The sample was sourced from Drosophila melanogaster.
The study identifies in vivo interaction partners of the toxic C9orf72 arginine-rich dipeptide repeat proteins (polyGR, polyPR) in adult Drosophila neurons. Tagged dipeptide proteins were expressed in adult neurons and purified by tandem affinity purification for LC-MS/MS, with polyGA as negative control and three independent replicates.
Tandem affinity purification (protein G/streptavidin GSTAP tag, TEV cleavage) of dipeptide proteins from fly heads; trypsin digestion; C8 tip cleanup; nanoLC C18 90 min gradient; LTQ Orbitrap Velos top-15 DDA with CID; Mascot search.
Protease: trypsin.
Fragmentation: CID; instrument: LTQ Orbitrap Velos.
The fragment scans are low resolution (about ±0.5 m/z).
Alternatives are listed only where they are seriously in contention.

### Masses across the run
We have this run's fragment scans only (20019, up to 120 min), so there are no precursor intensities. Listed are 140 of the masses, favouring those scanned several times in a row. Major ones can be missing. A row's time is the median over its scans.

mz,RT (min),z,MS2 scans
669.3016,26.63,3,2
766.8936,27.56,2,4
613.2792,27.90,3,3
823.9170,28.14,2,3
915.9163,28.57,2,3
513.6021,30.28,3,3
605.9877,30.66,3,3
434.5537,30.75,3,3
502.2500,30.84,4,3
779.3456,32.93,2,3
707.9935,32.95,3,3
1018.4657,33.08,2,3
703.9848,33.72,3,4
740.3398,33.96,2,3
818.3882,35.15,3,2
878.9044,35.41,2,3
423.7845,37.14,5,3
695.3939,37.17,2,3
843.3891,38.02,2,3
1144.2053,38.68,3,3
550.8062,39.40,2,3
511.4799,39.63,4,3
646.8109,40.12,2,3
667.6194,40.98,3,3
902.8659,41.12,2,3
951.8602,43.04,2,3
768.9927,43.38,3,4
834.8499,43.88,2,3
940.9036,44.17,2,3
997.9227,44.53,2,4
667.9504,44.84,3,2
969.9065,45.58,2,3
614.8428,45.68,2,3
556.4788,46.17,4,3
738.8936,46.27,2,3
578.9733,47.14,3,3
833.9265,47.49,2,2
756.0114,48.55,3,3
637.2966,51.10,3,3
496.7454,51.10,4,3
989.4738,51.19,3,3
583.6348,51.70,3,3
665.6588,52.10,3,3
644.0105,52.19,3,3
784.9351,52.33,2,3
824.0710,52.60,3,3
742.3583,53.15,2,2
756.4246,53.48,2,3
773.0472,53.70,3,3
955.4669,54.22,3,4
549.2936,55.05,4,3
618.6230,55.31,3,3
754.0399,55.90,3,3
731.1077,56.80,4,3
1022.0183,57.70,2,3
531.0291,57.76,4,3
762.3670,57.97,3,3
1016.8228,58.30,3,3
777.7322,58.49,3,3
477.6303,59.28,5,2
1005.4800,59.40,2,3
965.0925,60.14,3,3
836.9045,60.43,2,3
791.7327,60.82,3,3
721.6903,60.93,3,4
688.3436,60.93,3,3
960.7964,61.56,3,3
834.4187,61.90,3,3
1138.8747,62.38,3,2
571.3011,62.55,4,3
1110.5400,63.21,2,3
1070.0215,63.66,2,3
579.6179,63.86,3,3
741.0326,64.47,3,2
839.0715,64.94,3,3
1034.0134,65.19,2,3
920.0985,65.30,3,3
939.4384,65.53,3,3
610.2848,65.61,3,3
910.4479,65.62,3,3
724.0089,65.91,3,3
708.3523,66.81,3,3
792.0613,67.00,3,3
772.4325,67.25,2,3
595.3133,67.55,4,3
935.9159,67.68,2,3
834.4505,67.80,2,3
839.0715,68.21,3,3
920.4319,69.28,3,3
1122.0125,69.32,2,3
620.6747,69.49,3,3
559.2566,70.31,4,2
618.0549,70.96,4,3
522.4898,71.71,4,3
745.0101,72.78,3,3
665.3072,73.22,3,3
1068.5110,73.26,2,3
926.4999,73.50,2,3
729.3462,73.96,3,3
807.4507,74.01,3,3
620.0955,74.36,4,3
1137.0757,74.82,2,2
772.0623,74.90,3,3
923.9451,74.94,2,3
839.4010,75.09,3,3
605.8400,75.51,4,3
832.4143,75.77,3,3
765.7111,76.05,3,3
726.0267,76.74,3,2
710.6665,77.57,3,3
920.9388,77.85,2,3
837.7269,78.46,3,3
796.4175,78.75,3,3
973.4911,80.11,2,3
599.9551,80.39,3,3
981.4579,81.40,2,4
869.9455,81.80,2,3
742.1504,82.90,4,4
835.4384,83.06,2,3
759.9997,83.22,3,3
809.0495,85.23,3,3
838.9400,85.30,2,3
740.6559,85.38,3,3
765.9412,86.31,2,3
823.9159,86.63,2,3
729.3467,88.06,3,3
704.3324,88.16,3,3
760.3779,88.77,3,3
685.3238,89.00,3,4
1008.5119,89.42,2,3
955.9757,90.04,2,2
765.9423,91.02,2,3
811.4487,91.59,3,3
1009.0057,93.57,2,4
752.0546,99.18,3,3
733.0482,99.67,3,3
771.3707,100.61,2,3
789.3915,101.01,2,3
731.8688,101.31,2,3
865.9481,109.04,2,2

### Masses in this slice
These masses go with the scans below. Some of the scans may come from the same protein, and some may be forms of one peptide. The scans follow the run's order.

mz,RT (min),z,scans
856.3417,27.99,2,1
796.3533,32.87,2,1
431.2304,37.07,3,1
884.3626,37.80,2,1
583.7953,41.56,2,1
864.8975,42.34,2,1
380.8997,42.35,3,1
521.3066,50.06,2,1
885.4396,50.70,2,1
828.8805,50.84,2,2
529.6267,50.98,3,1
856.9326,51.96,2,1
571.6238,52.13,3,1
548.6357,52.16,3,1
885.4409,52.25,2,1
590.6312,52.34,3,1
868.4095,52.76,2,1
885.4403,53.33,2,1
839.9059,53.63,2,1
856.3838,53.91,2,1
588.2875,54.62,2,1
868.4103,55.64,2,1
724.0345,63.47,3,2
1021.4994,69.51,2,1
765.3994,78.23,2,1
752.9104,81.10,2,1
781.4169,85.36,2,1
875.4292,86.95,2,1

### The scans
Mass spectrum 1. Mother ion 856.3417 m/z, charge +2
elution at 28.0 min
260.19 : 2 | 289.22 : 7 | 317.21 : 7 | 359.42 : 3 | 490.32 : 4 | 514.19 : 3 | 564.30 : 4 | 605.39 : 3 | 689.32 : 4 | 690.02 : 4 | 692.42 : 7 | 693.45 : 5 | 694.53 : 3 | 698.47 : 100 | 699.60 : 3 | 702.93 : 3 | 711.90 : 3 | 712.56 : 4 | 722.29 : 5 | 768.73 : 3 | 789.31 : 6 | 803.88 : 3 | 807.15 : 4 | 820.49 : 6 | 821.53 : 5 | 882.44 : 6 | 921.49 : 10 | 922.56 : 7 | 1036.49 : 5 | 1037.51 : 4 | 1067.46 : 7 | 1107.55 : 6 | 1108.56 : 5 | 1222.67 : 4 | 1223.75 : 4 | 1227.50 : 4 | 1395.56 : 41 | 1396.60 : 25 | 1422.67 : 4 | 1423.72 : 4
Best match: (+57.02)-C(+57.02)VPAC(+57.02)GQC(+57.02)GTGATC(+57.02)R (tentative)
Assigned peaks: {"289.22": "a2", "490.32": "y4-NH3", "564.30": "y5", "698.47": "y13++", "722.29": "y7", "882.44": "y8", "1067.46": "y10", "1227.50": "y11", "1395.56": "y13", "1396.60": "y13 isotope"}

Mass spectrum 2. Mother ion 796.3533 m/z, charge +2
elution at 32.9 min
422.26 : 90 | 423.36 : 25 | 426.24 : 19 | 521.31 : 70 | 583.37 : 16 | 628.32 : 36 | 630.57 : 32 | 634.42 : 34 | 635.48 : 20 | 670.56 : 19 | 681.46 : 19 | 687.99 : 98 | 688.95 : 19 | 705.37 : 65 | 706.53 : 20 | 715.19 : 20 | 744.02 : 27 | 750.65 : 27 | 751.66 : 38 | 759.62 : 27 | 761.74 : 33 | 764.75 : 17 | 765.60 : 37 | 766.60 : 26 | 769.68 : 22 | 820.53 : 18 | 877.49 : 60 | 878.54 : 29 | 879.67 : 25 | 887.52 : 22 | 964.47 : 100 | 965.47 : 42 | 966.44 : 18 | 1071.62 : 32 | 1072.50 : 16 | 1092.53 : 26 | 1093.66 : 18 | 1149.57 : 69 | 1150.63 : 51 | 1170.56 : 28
Best match: (+57.02)-C(+57.02)PQGQSGDALVSC(+57.02)R (fair)
Assigned peaks: {"422.26": "y3", "423.36": "y3 isotope", "426.24": "b3-NH3", "521.31": "y4", "628.32": "b5", "634.42": "y5", "687.99": "y13++", "705.37": "y6", "706.53": "y6 isotope", "715.19": "b6", "820.53": "y7", "877.49": "y8", "878.54": "y8 isotope", "887.52": "b8", "964.47": "y9", "965.47": "y9 isotope", "1071.62": "b10", "1072.50": "b10 isotope", "1092.53": "y10", "1093.66": "y10 isotope", "1149.57": "y11", "1150.63": "y11 isotope", "1170.56": "b11"}

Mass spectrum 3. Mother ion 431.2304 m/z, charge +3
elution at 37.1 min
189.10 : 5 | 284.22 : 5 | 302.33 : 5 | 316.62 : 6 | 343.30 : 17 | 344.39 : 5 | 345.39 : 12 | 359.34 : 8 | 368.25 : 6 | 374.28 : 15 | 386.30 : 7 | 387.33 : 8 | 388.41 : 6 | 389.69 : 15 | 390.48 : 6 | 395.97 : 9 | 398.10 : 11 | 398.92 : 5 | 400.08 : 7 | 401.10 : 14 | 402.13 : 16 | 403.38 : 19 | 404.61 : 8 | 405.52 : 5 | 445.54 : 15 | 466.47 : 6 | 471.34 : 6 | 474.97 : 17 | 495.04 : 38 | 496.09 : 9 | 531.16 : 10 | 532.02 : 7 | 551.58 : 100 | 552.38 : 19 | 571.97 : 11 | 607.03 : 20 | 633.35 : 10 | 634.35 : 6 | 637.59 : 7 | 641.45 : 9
Best match: STPTNTSSLRAR picked at isotope +1 (tentative)
Assigned peaks: {"189.10": "b2", "345.39": "y6++ or b7++", "395.97": "y7++", "402.13": "y3 or y11+++", "445.54": "b9++", "551.58": "y10++"}

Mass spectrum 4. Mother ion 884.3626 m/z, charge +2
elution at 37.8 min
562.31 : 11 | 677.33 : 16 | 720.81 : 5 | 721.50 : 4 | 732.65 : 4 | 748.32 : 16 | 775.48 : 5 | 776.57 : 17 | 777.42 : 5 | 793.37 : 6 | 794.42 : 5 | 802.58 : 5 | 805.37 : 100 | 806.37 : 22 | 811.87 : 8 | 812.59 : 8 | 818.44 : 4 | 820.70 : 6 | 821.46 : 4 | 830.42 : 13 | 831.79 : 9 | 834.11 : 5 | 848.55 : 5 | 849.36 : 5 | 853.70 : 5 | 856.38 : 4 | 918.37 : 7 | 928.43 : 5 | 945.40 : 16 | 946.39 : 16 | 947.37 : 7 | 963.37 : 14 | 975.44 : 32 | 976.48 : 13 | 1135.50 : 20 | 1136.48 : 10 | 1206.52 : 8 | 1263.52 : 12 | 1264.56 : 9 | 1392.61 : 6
Best match: NTC(+57.02)EGAC(+57.02)GIGADC(+57.02)NLR (firm)
Assigned peaks: {"562.31": "y4", "677.33": "y5", "748.32": "y6", "793.37": "b7", "805.37": "y7", "806.37": "y7 isotope", "818.44": "y15-H2O++", "918.37": "y8", "945.40": "b9-H2O", "946.39": "b9-NH3", "947.37": "b9-NH3 isotope", "963.37": "b9", "975.44": "y9", "976.48": "y9 isotope", "1135.50": "y10", "1136.48": "y10 isotope", "1206.52": "y11", "1263.52": "y12", "1264.56": "y12 isotope", "1392.61": "y13"}

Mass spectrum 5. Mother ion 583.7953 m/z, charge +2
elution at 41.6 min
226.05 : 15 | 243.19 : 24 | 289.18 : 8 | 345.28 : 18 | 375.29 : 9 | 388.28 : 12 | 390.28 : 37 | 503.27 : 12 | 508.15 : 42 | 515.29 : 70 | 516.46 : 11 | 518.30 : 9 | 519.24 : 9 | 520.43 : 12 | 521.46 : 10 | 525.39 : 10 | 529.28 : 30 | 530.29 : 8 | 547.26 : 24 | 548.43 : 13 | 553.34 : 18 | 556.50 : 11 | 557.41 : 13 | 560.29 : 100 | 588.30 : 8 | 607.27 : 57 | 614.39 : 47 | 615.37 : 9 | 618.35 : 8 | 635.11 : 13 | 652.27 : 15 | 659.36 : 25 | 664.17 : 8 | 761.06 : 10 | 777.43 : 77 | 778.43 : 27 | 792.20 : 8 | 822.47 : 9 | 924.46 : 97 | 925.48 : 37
Best match: NQFYVPAEAK (good)
Assigned peaks: {"226.05": "b2-NH3", "243.19": "b2", "390.28": "b3", "515.29": "y5", "516.46": "y5 isotope", "525.39": "a4", "553.34": "b4", "614.39": "y6", "615.37": "y6 isotope", "652.27": "b5", "777.43": "y7", "778.43": "y7 isotope", "792.20": "a7", "924.46": "y8", "925.48": "y8 isotope"}

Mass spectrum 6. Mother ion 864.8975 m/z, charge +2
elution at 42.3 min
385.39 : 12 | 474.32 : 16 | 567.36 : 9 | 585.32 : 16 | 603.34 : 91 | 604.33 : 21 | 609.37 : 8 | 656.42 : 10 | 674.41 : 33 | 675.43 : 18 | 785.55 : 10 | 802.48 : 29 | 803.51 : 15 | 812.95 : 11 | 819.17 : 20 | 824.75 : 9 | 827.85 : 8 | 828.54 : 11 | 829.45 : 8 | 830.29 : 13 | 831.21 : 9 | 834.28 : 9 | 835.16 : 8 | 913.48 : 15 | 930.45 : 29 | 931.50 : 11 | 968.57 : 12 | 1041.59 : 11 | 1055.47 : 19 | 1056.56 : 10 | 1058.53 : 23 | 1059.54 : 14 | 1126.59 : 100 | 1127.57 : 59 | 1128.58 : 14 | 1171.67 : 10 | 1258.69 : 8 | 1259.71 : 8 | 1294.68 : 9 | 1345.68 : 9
Best match: YGYSSLQQQAENQGR (firm)
Assigned peaks: {"474.32": "y4", "585.32": "y5-H2O", "603.34": "y5", "604.33": "y5 isotope", "656.42": "y6-H2O", "674.41": "y6", "675.43": "y6 isotope", "802.48": "y7", "803.51": "y7 isotope", "913.48": "y8-NH3", "930.45": "y8", "931.50": "y8 isotope", "1055.47": "b9", "1056.56": "b9 isotope", "1058.53": "y9", "1059.54": "y9 isotope", "1126.59": "b10", "1127.57": "b10 isotope", "1171.67": "y10", "1258.69": "y11", "1345.68": "y12"}

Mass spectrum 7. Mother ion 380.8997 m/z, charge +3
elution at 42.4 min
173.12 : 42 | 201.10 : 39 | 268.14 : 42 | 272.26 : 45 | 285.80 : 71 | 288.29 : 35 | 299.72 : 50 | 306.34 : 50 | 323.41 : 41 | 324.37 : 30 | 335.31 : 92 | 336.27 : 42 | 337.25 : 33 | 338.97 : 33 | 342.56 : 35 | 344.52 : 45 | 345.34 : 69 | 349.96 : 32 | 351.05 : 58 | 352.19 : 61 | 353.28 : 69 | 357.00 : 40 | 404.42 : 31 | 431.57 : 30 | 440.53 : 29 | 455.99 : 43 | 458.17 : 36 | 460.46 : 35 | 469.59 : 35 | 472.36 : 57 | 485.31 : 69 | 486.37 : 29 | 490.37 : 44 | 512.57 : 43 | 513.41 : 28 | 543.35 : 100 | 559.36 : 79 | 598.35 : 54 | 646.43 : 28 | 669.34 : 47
Best match: RVNDIALAIR (good)
Assigned peaks: {"272.26": "y5++", "288.29": "y2", "299.72": "b5++", "335.31": "b6++", "472.36": "y4", "485.31": "b4", "486.37": "b4 isotope", "543.35": "y5", "598.35": "b5", "669.34": "b6"}

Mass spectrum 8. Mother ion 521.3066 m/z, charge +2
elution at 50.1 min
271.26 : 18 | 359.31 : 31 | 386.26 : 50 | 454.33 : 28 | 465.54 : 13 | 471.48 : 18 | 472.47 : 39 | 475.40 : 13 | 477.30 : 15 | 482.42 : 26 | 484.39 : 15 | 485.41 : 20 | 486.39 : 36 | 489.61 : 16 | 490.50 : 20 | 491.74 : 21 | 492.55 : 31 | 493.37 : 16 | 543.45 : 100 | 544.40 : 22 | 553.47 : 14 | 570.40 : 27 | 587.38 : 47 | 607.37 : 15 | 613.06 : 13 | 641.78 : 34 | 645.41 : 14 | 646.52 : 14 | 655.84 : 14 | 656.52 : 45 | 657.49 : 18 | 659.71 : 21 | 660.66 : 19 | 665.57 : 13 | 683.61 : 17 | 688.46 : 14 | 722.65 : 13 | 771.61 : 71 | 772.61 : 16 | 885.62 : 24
Relative to scan 7, the neutral mass is about 99.08 Da lighter. Shared peaks include that scan's y4 and y5. Moved by the same mass: that scan's b4 to 386.26 (b3 here), b6 to 570.40 (b5 here).
Best match: (+57.02)-VNDIALAIR (fair)
Assigned peaks: {"271.26": "b2", "359.31": "y3", "386.26": "b3", "472.47": "y4", "482.42": "b4-NH3", "543.45": "y5", "544.40": "y5 isotope", "570.40": "b5", "656.52": "y6", "657.49": "y6 isotope", "683.61": "b6", "771.61": "y7", "772.61": "y7 isotope", "885.62": "y8"}

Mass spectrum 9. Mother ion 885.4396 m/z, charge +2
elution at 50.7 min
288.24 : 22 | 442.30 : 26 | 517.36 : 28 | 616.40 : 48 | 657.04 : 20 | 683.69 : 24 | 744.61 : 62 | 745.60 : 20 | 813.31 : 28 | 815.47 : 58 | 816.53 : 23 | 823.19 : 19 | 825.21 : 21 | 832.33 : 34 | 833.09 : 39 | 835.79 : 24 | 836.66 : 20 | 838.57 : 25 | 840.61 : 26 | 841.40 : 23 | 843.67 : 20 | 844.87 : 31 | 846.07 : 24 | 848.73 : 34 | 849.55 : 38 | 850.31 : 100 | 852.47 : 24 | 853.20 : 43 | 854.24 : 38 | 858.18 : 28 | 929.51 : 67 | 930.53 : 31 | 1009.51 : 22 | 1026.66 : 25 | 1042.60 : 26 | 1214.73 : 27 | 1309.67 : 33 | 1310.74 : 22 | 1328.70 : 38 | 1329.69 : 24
Best match: AQEIND(+57.02)LNAQVNDLR (good)
Assigned peaks: {"288.24": "y2", "442.30": "b4", "517.36": "y4", "616.40": "y5", "744.61": "y6", "745.60": "y6 isotope", "815.47": "y7", "816.53": "y7 isotope", "850.31": "y14++", "929.51": "y8", "930.53": "y8 isotope", "1009.51": "b9-NH3", "1026.66": "b9", "1042.60": "y9", "1214.73": "y10", "1328.70": "y11", "1329.69": "y11 isotope"}

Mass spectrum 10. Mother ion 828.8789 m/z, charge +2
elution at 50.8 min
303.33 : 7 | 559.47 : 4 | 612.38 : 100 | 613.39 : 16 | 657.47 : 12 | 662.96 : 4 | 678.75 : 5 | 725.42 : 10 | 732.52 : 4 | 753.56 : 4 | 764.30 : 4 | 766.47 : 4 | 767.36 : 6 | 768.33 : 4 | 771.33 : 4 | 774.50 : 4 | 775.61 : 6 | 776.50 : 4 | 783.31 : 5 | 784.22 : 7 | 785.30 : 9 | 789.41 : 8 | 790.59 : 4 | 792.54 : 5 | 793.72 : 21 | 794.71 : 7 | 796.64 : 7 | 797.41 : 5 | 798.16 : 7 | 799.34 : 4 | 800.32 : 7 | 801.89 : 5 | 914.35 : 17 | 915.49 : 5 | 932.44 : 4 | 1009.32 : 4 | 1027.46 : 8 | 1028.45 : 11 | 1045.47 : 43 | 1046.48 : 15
Best match: EVDPDDNFLPPDQR (good)
Assigned peaks: {"303.33": "y2", "612.38": "y5", "613.39": "y5 isotope", "657.47": "y11++", "725.42": "y6", "767.36": "b7-H2O", "785.30": "b7", "914.35": "b8-H2O", "932.44": "b8", "1027.46": "b9-H2O", "1028.45": "b9-NH3", "1045.47": "b9", "1046.48": "b9 isotope"}

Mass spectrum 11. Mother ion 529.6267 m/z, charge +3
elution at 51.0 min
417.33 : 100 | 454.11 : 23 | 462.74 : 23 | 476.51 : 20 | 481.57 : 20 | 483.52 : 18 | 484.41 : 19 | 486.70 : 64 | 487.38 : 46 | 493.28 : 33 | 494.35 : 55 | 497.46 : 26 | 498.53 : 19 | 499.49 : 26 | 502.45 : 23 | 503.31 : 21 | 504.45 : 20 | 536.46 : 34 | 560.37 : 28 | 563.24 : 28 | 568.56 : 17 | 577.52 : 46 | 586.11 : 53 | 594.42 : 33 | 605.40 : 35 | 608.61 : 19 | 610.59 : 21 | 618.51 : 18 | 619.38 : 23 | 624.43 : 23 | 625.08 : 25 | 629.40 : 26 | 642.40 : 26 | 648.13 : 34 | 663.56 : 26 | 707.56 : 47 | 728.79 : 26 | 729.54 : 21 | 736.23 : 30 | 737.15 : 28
Best match: QRVPITDNFVIER (firm)
Assigned peaks: {"417.33": "y3", "462.74": "b8++", "487.38": "y12+++", "497.46": "y8++", "536.46": "b9++", "586.11": "b10++", "594.42": "b5", "642.40": "b11++", "663.56": "y5"}

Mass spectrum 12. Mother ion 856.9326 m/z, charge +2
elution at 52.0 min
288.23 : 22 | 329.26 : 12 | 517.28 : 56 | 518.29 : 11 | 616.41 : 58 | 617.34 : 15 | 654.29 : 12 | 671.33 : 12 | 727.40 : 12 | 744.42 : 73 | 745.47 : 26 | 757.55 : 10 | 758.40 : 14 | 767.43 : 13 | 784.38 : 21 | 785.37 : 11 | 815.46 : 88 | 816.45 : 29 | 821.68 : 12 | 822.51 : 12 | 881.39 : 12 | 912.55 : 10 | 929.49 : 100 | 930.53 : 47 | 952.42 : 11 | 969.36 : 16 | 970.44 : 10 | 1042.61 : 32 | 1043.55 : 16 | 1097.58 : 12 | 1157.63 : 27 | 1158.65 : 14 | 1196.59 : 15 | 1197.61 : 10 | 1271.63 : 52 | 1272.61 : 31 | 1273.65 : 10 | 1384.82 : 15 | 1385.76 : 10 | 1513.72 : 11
Compared with scan 9, the neutral mass is about 57.01 Da lighter. The peaks in common include scan 9's y2, y4, y5, y6, y7, y8 and y9. Moved by the same mass, divided by the ion's charge: that scan's b9 to 969.36, y10 to 1157.63, y11 to 1271.63, y14++ to 821.68.
Best match: AQEINDLNAQVNDLR (firm)
Assigned peaks: {"288.23": "y2", "329.26": "b3", "517.28": "y4", "518.29": "y4 isotope", "616.41": "y5", "617.34": "y5 isotope", "654.29": "b6-NH3", "671.33": "b6", "727.40": "y6-NH3", "744.42": "y6", "745.47": "y6 isotope", "757.55": "y13++", "767.43": "b7-NH3", "784.38": "b7", "785.37": "b7 isotope", "815.46": "y7", "816.45": "y7 isotope", "821.68": "y14++", "881.39": "b8-NH3", "912.55": "y8-NH3", "929.49": "y8", "930.53": "y8 isotope", "952.42": "b9-NH3", "969.36": "b9", "970.44": "b9 isotope", "1042.61": "y9", "1043.55": "y9 isotope", "1097.58": "b10", "1157.63": "y10", "1158.65": "y10 isotope", "1196.59": "b11", "1197.61": "b11 isotope", "1271.63": "y11", "1272.61": "y11 isotope", "1384.82": "y12", "1385.76": "y12 isotope", "1513.72": "y13"}

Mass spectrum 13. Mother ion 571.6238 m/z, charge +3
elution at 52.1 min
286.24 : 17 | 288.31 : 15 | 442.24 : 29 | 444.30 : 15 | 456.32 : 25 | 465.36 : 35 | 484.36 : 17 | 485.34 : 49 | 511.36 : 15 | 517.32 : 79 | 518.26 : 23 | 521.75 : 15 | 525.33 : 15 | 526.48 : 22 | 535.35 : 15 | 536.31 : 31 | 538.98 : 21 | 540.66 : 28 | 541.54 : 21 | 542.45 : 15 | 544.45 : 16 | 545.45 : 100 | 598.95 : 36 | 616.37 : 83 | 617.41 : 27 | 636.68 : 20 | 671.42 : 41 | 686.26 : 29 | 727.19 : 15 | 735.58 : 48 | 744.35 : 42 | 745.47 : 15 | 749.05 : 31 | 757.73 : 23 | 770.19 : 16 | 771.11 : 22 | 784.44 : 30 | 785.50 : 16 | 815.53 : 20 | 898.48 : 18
The same neutral mass as scan 12, in a different charge state and at about the same time. Shared peaks include that scan's b6, b7, y2, y4, y5, y6, y7 and y13++.
Best match: AQEINDLNAQVNDLR (firm)
Assigned peaks: {"288.31": "y2", "442.24": "b4", "465.36": "y8++", "485.34": "b9++", "517.32": "y4", "518.26": "y4 isotope", "521.75": "y9++", "598.95": "b11++", "616.37": "y5", "617.41": "y5 isotope", "636.68": "y11++", "671.42": "b6", "744.35": "y6", "745.47": "y6 isotope", "757.73": "y13++", "770.19": "b14++", "784.44": "b7", "785.50": "b7 isotope", "815.53": "y7", "898.48": "b8"}

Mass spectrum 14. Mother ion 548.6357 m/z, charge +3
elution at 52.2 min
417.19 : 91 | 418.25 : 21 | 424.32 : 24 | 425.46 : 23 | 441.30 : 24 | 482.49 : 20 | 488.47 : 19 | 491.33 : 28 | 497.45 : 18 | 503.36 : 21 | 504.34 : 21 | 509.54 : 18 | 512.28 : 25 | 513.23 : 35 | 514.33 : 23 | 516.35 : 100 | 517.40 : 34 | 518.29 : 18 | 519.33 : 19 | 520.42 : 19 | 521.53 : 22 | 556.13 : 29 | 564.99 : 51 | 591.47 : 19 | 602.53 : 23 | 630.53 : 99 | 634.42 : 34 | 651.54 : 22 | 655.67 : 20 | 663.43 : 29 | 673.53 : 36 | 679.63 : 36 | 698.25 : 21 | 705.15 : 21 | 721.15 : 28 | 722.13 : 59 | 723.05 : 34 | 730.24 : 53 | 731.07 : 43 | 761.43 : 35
Compared with scan 11, the neutral mass is about 57.03 Da heavier. Shared peaks include that scan's y3, y5 and y8++. Shifted by that mass, divided by the ion's charge: that scan's b5 to 651.54, b8++ to 491.33, b9++ to 564.99.
Best match: (+57.02)-QRVPITDNFVIER (good)
Assigned peaks: {"417.19": "y3", "418.25": "y3 isotope", "441.30": "b3", "491.33": "b8++", "497.45": "y8++", "516.35": "y4", "517.40": "y4 isotope", "564.99": "b9++", "602.53": "y10++", "651.54": "b5", "663.43": "y5", "730.24": "y12++"}

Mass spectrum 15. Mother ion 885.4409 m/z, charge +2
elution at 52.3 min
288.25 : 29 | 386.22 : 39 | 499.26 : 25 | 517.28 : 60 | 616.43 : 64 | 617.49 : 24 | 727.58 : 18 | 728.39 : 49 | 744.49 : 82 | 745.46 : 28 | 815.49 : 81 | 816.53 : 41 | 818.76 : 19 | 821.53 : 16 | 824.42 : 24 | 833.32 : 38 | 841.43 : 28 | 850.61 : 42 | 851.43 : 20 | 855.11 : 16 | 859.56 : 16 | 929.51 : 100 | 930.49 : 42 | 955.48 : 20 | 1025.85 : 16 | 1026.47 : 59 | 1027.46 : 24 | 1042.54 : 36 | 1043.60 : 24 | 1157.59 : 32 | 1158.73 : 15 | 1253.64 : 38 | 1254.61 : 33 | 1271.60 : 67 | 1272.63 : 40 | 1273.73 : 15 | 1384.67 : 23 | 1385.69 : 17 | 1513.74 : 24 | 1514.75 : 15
Same precursor as scan 9, but 2 min later. A modification may sit on another residue here, which would move the fragments between the two sites. Recurring here: that scan's b9, y2, y4, y5, y6, y7, y8 and y9.
Best match: (+57.02)-AQEINDLNAQVNDLR (fair)
Assigned peaks: {"288.25": "y2", "386.22": "b3", "499.26": "b4", "517.28": "y4", "616.43": "y5", "617.49": "y5 isotope", "728.39": "b6", "744.49": "y6", "745.46": "y6 isotope", "815.49": "y7", "816.53": "y7 isotope", "821.53": "y14++", "824.42": "b7-NH3", "841.43": "b7", "929.51": "y8", "930.49": "y8 isotope", "955.48": "b8", "1026.47": "b9", "1027.46": "b9 isotope", "1042.54": "y9", "1043.60": "y9 isotope", "1157.59": "y10", "1158.73": "y10 isotope", "1253.64": "b11", "1254.61": "b11 isotope", "1271.60": "y11", "1272.63": "y11 isotope", "1384.67": "y12", "1385.69": "y12 isotope", "1513.74": "y13", "1514.75": "y13 isotope"}

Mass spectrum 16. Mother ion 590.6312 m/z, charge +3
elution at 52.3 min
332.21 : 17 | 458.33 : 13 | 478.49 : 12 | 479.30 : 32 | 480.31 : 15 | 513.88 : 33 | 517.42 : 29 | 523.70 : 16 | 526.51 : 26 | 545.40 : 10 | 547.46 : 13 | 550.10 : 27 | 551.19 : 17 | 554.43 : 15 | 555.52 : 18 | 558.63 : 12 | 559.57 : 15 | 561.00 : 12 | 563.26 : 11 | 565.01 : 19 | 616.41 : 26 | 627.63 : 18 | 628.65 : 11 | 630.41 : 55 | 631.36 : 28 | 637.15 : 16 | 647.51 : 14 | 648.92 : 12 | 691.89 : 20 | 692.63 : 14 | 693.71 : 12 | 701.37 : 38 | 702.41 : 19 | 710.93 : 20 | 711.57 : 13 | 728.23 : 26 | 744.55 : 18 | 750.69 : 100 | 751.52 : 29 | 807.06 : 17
Best match: (+57.02)-AQEINDLNAQVNDLR (speculative); else AQE(+57.02)INDLNAQVNDLR (speculative); else AQEIND(+57.02)LNAQVNDLR (speculative)
Assigned peaks under the best match: {"478.49": "b8++", "513.88": "b9++", "517.42": "y4", "616.41": "y5", "627.63": "b11++ or y11-H2O++", "744.55": "y6"}

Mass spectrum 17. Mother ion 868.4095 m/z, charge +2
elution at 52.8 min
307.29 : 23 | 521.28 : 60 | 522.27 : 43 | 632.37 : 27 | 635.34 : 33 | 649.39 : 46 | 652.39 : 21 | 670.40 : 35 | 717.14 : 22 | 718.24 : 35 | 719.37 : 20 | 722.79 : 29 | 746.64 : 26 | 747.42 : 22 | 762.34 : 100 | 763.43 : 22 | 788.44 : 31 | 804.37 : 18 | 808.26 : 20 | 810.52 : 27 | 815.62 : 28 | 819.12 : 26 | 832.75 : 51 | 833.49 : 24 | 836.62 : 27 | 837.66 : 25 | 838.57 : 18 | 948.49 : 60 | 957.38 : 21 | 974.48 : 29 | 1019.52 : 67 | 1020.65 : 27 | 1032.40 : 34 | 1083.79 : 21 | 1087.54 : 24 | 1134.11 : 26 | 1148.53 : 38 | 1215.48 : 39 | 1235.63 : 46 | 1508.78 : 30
Best match: NLSDASEAE(+57.02)LQTIC(+57.02)K (good)
Assigned peaks: {"307.29": "y2", "521.28": "y4", "632.37": "y5-NH3", "649.39": "y5", "762.34": "y6", "763.43": "y6 isotope", "788.44": "b8", "948.49": "y7", "957.38": "b9-NH3", "974.48": "b9", "1019.52": "y8", "1020.65": "y8 isotope", "1087.54": "b10", "1148.53": "y9", "1215.48": "b11", "1235.63": "y10", "1508.78": "y13"}

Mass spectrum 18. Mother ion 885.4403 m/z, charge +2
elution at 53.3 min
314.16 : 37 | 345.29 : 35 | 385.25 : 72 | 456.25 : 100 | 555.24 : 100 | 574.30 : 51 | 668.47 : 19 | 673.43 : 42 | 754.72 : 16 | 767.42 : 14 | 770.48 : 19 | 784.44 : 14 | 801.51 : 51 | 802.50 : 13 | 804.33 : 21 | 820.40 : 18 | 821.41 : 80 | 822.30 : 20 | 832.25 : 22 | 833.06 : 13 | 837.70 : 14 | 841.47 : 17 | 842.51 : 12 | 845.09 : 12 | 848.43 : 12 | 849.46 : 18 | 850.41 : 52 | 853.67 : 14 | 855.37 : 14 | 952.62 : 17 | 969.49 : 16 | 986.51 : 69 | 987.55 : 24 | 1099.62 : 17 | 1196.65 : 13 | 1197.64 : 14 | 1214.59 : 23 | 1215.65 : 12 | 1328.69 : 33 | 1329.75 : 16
Same precursor as scan 9, but 3 min later. A modification may sit on another residue here, which would move the fragments between the two sites. Recurring here: that scan's y10, y11 and y14++.
Best match: AQEINDLNAQVND(+57.02)LR (tentative)
Assigned peaks: {"574.30": "y4", "673.43": "y5", "767.42": "b7-NH3", "784.44": "b7", "801.51": "y6", "802.50": "y6 isotope", "850.41": "y14++", "855.37": "y7-NH3", "969.49": "b9", "986.51": "y8", "987.55": "y8 isotope", "1099.62": "y9", "1196.65": "b11", "1197.64": "y10-NH3", "1214.59": "y10", "1215.65": "y10 isotope", "1328.69": "y11", "1329.75": "y11 isotope"}

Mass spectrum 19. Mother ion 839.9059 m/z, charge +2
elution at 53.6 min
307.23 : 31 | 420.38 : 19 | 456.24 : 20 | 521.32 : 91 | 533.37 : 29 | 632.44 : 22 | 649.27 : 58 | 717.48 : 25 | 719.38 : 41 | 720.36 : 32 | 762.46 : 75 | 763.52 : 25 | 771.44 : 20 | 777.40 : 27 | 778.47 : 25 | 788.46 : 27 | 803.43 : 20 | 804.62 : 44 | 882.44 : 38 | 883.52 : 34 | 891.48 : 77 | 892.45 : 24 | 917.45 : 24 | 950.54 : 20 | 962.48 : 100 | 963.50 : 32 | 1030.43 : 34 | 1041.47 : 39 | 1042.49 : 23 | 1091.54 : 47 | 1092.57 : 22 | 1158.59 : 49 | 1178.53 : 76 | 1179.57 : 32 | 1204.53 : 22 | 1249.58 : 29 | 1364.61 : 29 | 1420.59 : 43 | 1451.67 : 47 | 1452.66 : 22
Relative to scan 17, this peptide measures about 57.01 Da lighter. Shared peaks include that scan's b8, y2, y4, y5 and y6. Shifted by that mass: scan 17's b9 to 917.45, b10 to 1030.43, b11 to 1158.59, y7 to 891.48, y8 to 962.48.
Best match: NLSDASEAELQTIC(+57.02)K (good)
Assigned peaks: {"307.23": "y2", "420.38": "y3", "521.32": "y4", "649.27": "y5", "717.48": "y13-H2O++ or b7", "762.46": "y6", "763.52": "y6 isotope", "771.44": "b8-NH3", "788.46": "b8", "891.48": "y7", "892.45": "y7 isotope", "917.45": "b9", "962.48": "y8", "963.50": "y8 isotope", "1030.43": "b10", "1091.54": "y9", "1092.57": "y9 isotope", "1158.59": "b11", "1178.53": "y10", "1179.57": "y10 isotope", "1249.58": "y11", "1364.61": "y12", "1451.67": "y13", "1452.66": "y13 isotope"}

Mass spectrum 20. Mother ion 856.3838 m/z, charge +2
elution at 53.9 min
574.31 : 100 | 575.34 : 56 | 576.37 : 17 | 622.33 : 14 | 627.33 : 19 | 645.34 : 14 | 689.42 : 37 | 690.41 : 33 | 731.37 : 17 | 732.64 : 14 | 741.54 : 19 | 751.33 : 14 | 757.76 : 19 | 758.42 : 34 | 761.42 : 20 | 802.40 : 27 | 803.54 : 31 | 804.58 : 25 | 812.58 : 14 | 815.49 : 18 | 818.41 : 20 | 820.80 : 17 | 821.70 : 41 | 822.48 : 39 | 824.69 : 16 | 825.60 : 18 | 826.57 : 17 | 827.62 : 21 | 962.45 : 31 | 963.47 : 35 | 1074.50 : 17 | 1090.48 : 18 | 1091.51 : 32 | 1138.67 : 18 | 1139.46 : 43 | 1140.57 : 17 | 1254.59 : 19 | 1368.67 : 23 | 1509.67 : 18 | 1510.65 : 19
Best match: AC(+57.02)INYQC(+57.02)IDPC(+57.02)IGK (firm)
Assigned peaks: {"574.31": "y5", "622.33": "b5", "627.33": "y10++", "689.42": "y6", "802.40": "y7", "820.80": "y13++", "962.45": "y8", "1090.48": "y9", "1138.67": "b9"}

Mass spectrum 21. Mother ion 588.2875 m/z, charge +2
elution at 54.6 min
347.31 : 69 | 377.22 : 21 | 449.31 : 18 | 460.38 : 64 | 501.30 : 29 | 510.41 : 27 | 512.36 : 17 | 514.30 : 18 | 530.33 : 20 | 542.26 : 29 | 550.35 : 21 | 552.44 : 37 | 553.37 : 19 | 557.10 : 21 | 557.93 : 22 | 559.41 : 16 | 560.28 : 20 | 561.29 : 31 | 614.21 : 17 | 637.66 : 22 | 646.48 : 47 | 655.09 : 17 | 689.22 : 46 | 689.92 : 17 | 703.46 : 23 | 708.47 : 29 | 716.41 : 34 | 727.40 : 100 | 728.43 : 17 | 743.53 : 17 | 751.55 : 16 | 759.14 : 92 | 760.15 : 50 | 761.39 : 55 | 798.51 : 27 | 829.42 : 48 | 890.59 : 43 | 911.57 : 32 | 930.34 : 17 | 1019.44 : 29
Best match: GVEEDWLTAR (firm)
Assigned peaks: {"347.31": "y3", "460.38": "y4", "510.41": "y8++", "512.36": "b5-H2O", "530.33": "b5", "646.48": "y5", "716.41": "b6", "761.39": "y6", "829.42": "b7", "890.59": "y7", "1019.44": "y8"}

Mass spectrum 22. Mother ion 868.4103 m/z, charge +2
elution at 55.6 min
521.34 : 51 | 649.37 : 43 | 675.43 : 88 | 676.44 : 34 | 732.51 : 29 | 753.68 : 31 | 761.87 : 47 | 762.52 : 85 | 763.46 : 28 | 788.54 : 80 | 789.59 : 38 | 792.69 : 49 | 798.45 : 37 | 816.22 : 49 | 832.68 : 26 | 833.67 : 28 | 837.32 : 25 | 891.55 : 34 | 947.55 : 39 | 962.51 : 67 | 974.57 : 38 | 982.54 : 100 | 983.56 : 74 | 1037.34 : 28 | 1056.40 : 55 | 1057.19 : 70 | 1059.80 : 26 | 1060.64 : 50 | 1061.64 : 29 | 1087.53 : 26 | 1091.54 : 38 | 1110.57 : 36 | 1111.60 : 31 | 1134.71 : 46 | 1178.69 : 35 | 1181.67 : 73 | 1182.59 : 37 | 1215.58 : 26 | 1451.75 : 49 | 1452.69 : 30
The same precursor as scan 17, but 3 min later. A modification may sit on another residue here, which would move the fragments between the two sites. The peaks in common include that scan's b9, b10, b11, y4, y5 and y6.
Best match: (+57.02)-NLSDASEAELQTIC(+57.02)K (tentative); else NLSD(+57.02)ASEAELQTIC(+57.02)K (speculative)
Assigned peaks under the best match: {"521.34": "y4", "649.37": "y5", "762.52": "y6", "763.46": "y6 isotope", "891.55": "y7", "962.51": "y8", "974.57": "b9", "1087.53": "b10", "1091.54": "y9", "1178.69": "y10", "1215.58": "b11", "1451.75": "y13", "1452.69": "y13 isotope"}

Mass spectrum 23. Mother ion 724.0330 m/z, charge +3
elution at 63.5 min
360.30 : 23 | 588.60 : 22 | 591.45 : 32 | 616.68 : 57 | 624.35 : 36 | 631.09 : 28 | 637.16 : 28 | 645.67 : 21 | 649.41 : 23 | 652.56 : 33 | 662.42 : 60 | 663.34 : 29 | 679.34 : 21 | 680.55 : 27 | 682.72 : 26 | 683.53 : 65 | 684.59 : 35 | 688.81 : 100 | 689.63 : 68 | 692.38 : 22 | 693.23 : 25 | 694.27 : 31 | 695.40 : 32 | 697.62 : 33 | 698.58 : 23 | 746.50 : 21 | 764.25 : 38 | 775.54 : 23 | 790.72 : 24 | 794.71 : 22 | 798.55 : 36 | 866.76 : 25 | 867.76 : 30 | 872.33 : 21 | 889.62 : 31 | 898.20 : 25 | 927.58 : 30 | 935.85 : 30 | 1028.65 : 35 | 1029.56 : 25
Best match: (+57.02)-KVWLDPNEINEIANTNSR (speculative); else KVWLDPNEINE(+57.02)IANTNSR (speculative)
Assigned peaks under the best match: {"591.45": "y5", "631.09": "y11++", "662.42": "y6", "663.34": "y6 isotope", "775.54": "y7", "790.72": "b13++", "898.20": "b15++"}

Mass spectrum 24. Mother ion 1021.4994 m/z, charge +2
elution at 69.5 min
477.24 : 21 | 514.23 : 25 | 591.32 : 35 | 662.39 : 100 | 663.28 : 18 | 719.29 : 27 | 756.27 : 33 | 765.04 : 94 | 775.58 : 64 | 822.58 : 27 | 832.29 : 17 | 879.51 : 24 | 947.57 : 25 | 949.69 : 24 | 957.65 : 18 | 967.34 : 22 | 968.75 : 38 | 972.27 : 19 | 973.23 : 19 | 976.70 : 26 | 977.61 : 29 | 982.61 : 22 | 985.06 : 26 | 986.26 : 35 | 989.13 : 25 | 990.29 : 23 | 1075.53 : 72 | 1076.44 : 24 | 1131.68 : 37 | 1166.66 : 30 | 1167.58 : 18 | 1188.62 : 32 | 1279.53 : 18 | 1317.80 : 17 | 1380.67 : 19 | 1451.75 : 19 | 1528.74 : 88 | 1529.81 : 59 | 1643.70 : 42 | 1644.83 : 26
Best match: VWLDPNEINE(+57.02)IANTNSR (fair)
Assigned peaks: {"477.24": "y4", "514.23": "b4", "591.32": "y5", "662.39": "y6", "663.28": "y6 isotope", "765.04": "y13++", "775.58": "y7", "822.58": "y14++", "972.27": "y16++", "1075.53": "y9", "1076.44": "y9 isotope", "1188.62": "y10", "1317.80": "y11", "1380.67": "b11", "1451.75": "b12", "1528.74": "y13", "1529.81": "y13 isotope", "1643.70": "y14", "1644.83": "y14 isotope"}

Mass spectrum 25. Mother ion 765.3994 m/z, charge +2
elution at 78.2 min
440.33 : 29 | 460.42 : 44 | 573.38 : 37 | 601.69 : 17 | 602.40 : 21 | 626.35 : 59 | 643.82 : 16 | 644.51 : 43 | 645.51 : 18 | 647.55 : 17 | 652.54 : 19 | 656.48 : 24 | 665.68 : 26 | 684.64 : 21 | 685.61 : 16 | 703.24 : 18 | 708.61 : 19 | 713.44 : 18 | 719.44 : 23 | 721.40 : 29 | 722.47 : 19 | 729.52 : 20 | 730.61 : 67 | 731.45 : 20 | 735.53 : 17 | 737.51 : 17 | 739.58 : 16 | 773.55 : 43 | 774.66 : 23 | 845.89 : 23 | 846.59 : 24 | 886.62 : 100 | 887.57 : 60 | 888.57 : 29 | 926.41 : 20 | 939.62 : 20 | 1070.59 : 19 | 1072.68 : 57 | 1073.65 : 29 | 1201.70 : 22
Best match: EAQEWIEAIIAEK (firm)
Assigned peaks: {"440.33": "b4-H2O", "460.42": "y4", "573.38": "y5", "601.69": "y10++", "626.35": "b5-H2O", "644.51": "y6", "645.51": "y6 isotope", "665.68": "y11++", "773.55": "y7", "774.66": "y7 isotope", "886.62": "y8", "887.57": "y8 isotope", "1070.59": "b9", "1072.68": "y9", "1073.65": "y9 isotope", "1201.70": "y10"}

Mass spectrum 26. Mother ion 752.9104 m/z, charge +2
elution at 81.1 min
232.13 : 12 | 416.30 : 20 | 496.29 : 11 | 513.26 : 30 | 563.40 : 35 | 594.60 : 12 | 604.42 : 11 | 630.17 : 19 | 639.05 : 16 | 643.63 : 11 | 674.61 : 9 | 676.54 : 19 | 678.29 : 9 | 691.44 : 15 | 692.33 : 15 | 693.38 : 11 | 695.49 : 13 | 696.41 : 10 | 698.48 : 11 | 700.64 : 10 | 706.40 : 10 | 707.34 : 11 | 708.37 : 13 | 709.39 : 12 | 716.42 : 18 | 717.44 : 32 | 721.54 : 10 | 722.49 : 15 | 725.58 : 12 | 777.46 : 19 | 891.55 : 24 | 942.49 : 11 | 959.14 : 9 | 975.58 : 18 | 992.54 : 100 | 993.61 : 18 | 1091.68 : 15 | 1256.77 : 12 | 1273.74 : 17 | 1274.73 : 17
Best match: DIANVTNTIFALGR (firm)
Assigned peaks: {"232.13": "y2", "416.30": "y4", "496.29": "b5-NH3", "513.26": "b5", "563.40": "y5", "639.05": "y12++", "676.54": "y6", "695.49": "y13++", "777.46": "y7", "891.55": "y8", "942.49": "b9", "975.58": "y9-NH3", "992.54": "y9", "993.61": "y9 isotope", "1091.68": "y10", "1256.77": "b12-NH3", "1273.74": "b12", "1274.73": "b12 isotope"}

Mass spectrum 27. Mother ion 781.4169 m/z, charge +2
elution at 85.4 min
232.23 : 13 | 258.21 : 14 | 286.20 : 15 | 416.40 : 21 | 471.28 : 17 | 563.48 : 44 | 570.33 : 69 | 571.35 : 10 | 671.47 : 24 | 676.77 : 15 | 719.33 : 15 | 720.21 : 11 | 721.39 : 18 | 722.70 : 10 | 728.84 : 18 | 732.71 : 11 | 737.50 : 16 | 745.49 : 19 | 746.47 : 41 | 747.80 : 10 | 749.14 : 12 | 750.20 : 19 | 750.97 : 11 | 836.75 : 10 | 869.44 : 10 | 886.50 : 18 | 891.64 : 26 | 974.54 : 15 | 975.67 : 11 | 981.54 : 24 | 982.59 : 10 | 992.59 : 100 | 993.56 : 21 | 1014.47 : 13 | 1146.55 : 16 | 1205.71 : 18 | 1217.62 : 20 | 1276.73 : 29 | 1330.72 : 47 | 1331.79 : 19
Compared with scan 26, this peptide measures about 57.01 Da heavier. The peaks in common include scan 26's y2, y4, y5, y8 and y9. Shifted by that mass: scan 26's b5 to 570.33, b12 to 1330.72.
Best match: (+57.02)-DIANVTNTIFALGR (fair)
Assigned peaks: {"232.23": "y2", "258.21": "a2", "286.20": "b2", "416.40": "y4", "471.28": "b4", "563.48": "y5", "570.33": "b5", "571.35": "b5 isotope", "671.47": "b6", "869.44": "b8-NH3", "886.50": "b8", "891.64": "y8", "974.54": "y9-H2O", "975.67": "y9-H2O isotope", "981.54": "b9-H2O", "982.59": "b9-H2O isotope", "992.59": "y9", "993.56": "y9 isotope", "1146.55": "b10", "1205.71": "y11", "1217.62": "b11", "1276.73": "y12", "1330.72": "b12", "1331.79": "b12 isotope"}

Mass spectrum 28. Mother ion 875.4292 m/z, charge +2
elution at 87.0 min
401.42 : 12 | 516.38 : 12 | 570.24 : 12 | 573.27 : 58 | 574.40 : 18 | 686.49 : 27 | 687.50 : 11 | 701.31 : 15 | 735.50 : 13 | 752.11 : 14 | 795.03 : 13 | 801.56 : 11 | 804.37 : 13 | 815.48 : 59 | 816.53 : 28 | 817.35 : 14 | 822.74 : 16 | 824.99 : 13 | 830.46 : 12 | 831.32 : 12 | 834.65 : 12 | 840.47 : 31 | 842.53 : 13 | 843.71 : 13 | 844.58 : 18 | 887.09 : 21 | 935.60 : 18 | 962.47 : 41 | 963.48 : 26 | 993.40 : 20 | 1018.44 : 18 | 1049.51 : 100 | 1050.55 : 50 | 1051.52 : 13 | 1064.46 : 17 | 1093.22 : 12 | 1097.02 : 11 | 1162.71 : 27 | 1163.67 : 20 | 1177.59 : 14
Best match: EDVDELSFEIGDLIR (firm)
Assigned peaks: {"401.42": "y3", "516.38": "y4", "570.24": "b5-H2O", "573.27": "y5", "574.40": "y5 isotope", "686.49": "y6", "687.50": "y6 isotope", "701.31": "b6", "815.48": "y7", "816.53": "y7 isotope", "935.60": "b8", "962.47": "y8", "963.48": "y8 isotope", "1049.51": "y9", "1050.55": "y9 isotope", "1064.46": "b9", "1162.71": "y10", "1163.67": "y10 isotope", "1177.59": "b10"}

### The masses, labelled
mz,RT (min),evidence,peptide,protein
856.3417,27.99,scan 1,(+57.02)-C(+57.02)VPAC(+57.02)GQC(+57.02)GTGATC(+57.02)R (only a guess),"aspr, if the peptide is right"
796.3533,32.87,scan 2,(+57.02)-C(+57.02)PQGQSGDALVSC(+57.02)R (uncertain),"aspr, if the peptide is right"
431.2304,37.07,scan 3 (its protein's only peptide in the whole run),STPTNTSSLRAR picked at isotope +1 (only a guess),"uno, if the peptide is right (rests on one peptide)"
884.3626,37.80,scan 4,NTC(+57.02)EGAC(+57.02)GIGADC(+57.02)NLR,aspr
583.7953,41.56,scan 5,NQFYVPAEAK,RpL7
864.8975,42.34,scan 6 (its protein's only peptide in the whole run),YGYSSLQQQAENQGR,zormin (rests on one peptide)
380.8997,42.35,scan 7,RVNDIALAIR,COX5A
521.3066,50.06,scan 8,(+57.02)-VNDIALAIR (uncertain),"COX5A, if the peptide is right"
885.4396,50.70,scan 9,AQEIND(+57.02)LNAQVNDLR,wupA
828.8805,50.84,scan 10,EVDPDDNFLPPDQR,tmod
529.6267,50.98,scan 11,QRVPITDNFVIER,RpL7
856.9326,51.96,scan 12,AQEINDLNAQVNDLR,wupA
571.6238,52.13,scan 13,AQEINDLNAQVNDLR,wupA
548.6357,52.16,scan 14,(+57.02)-QRVPITDNFVIER,RpL7
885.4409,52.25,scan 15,(+57.02)-AQEINDLNAQVNDLR (uncertain),"wupA, if the peptide is right"
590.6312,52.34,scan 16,(+57.02)-AQEINDLNAQVNDLR (only a guess),"wupA, if the peptide is right"
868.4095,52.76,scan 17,NLSDASEAE(+57.02)LQTIC(+57.02)K,wupA
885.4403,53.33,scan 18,AQEINDLNAQVND(+57.02)LR (uncertain),"wupA, if the peptide is right"
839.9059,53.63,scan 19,NLSDASEAELQTIC(+57.02)K,wupA
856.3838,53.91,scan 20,AC(+57.02)INYQC(+57.02)IDPC(+57.02)IGK,aspr
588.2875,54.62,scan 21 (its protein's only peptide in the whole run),GVEEDWLTAR,LD12305p (Q9VGA3) (rests on one peptide)
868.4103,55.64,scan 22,(+57.02)-NLSDASEAELQTIC(+57.02)K (uncertain),"wupA, if the peptide is right"
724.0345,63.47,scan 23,(+57.02)-KVWLDPNEINEIANTNSR (only a guess),"RpL19, if the peptide is right"
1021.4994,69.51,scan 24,VWLDPNEINE(+57.02)IANTNSR (uncertain),"RpL19, if the peptide is right"
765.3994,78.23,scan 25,EAQEWIEAIIAEK,Mp20
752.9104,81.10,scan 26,DIANVTNTIFALGR,Mp20
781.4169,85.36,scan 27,(+57.02)-DIANVTNTIFALGR (uncertain),"Mp20, if the peptide is right"
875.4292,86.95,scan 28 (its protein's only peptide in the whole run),EDVDELSFEIGDLIR,Amph (rests on one peptide)

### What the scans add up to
- Scans 4 and 20: 2 peptides of Asperous, isoform A (aspr, Q9W5X1). These scans cover residues 287-302 and 386-399 of its 441 residues. Scans 1 and 2 may belong here too.
- Scans 5, 11 and 14: 2 peptides of Large ribosomal subunit protein uL30 (RpL7, P32100). These scans cover residues 82-91 and 168-180 of its 252 residues.
- Scans 9, 12, 13, 17 and 19: 2 peptides of Isoform 7 of Troponin I (wupA, P36188-8). These scans cover residues 83-97 and 121-135 of its 199 residues. Scans 15, 16, 18 and 22 may belong here too.
- Scans 25 and 26: 2 peptides of Muscle-specific protein 20 (Mp20, P14318). These scans cover residues 22-34 and 107-120 of its 184 residues. Scan 27 may belong here too.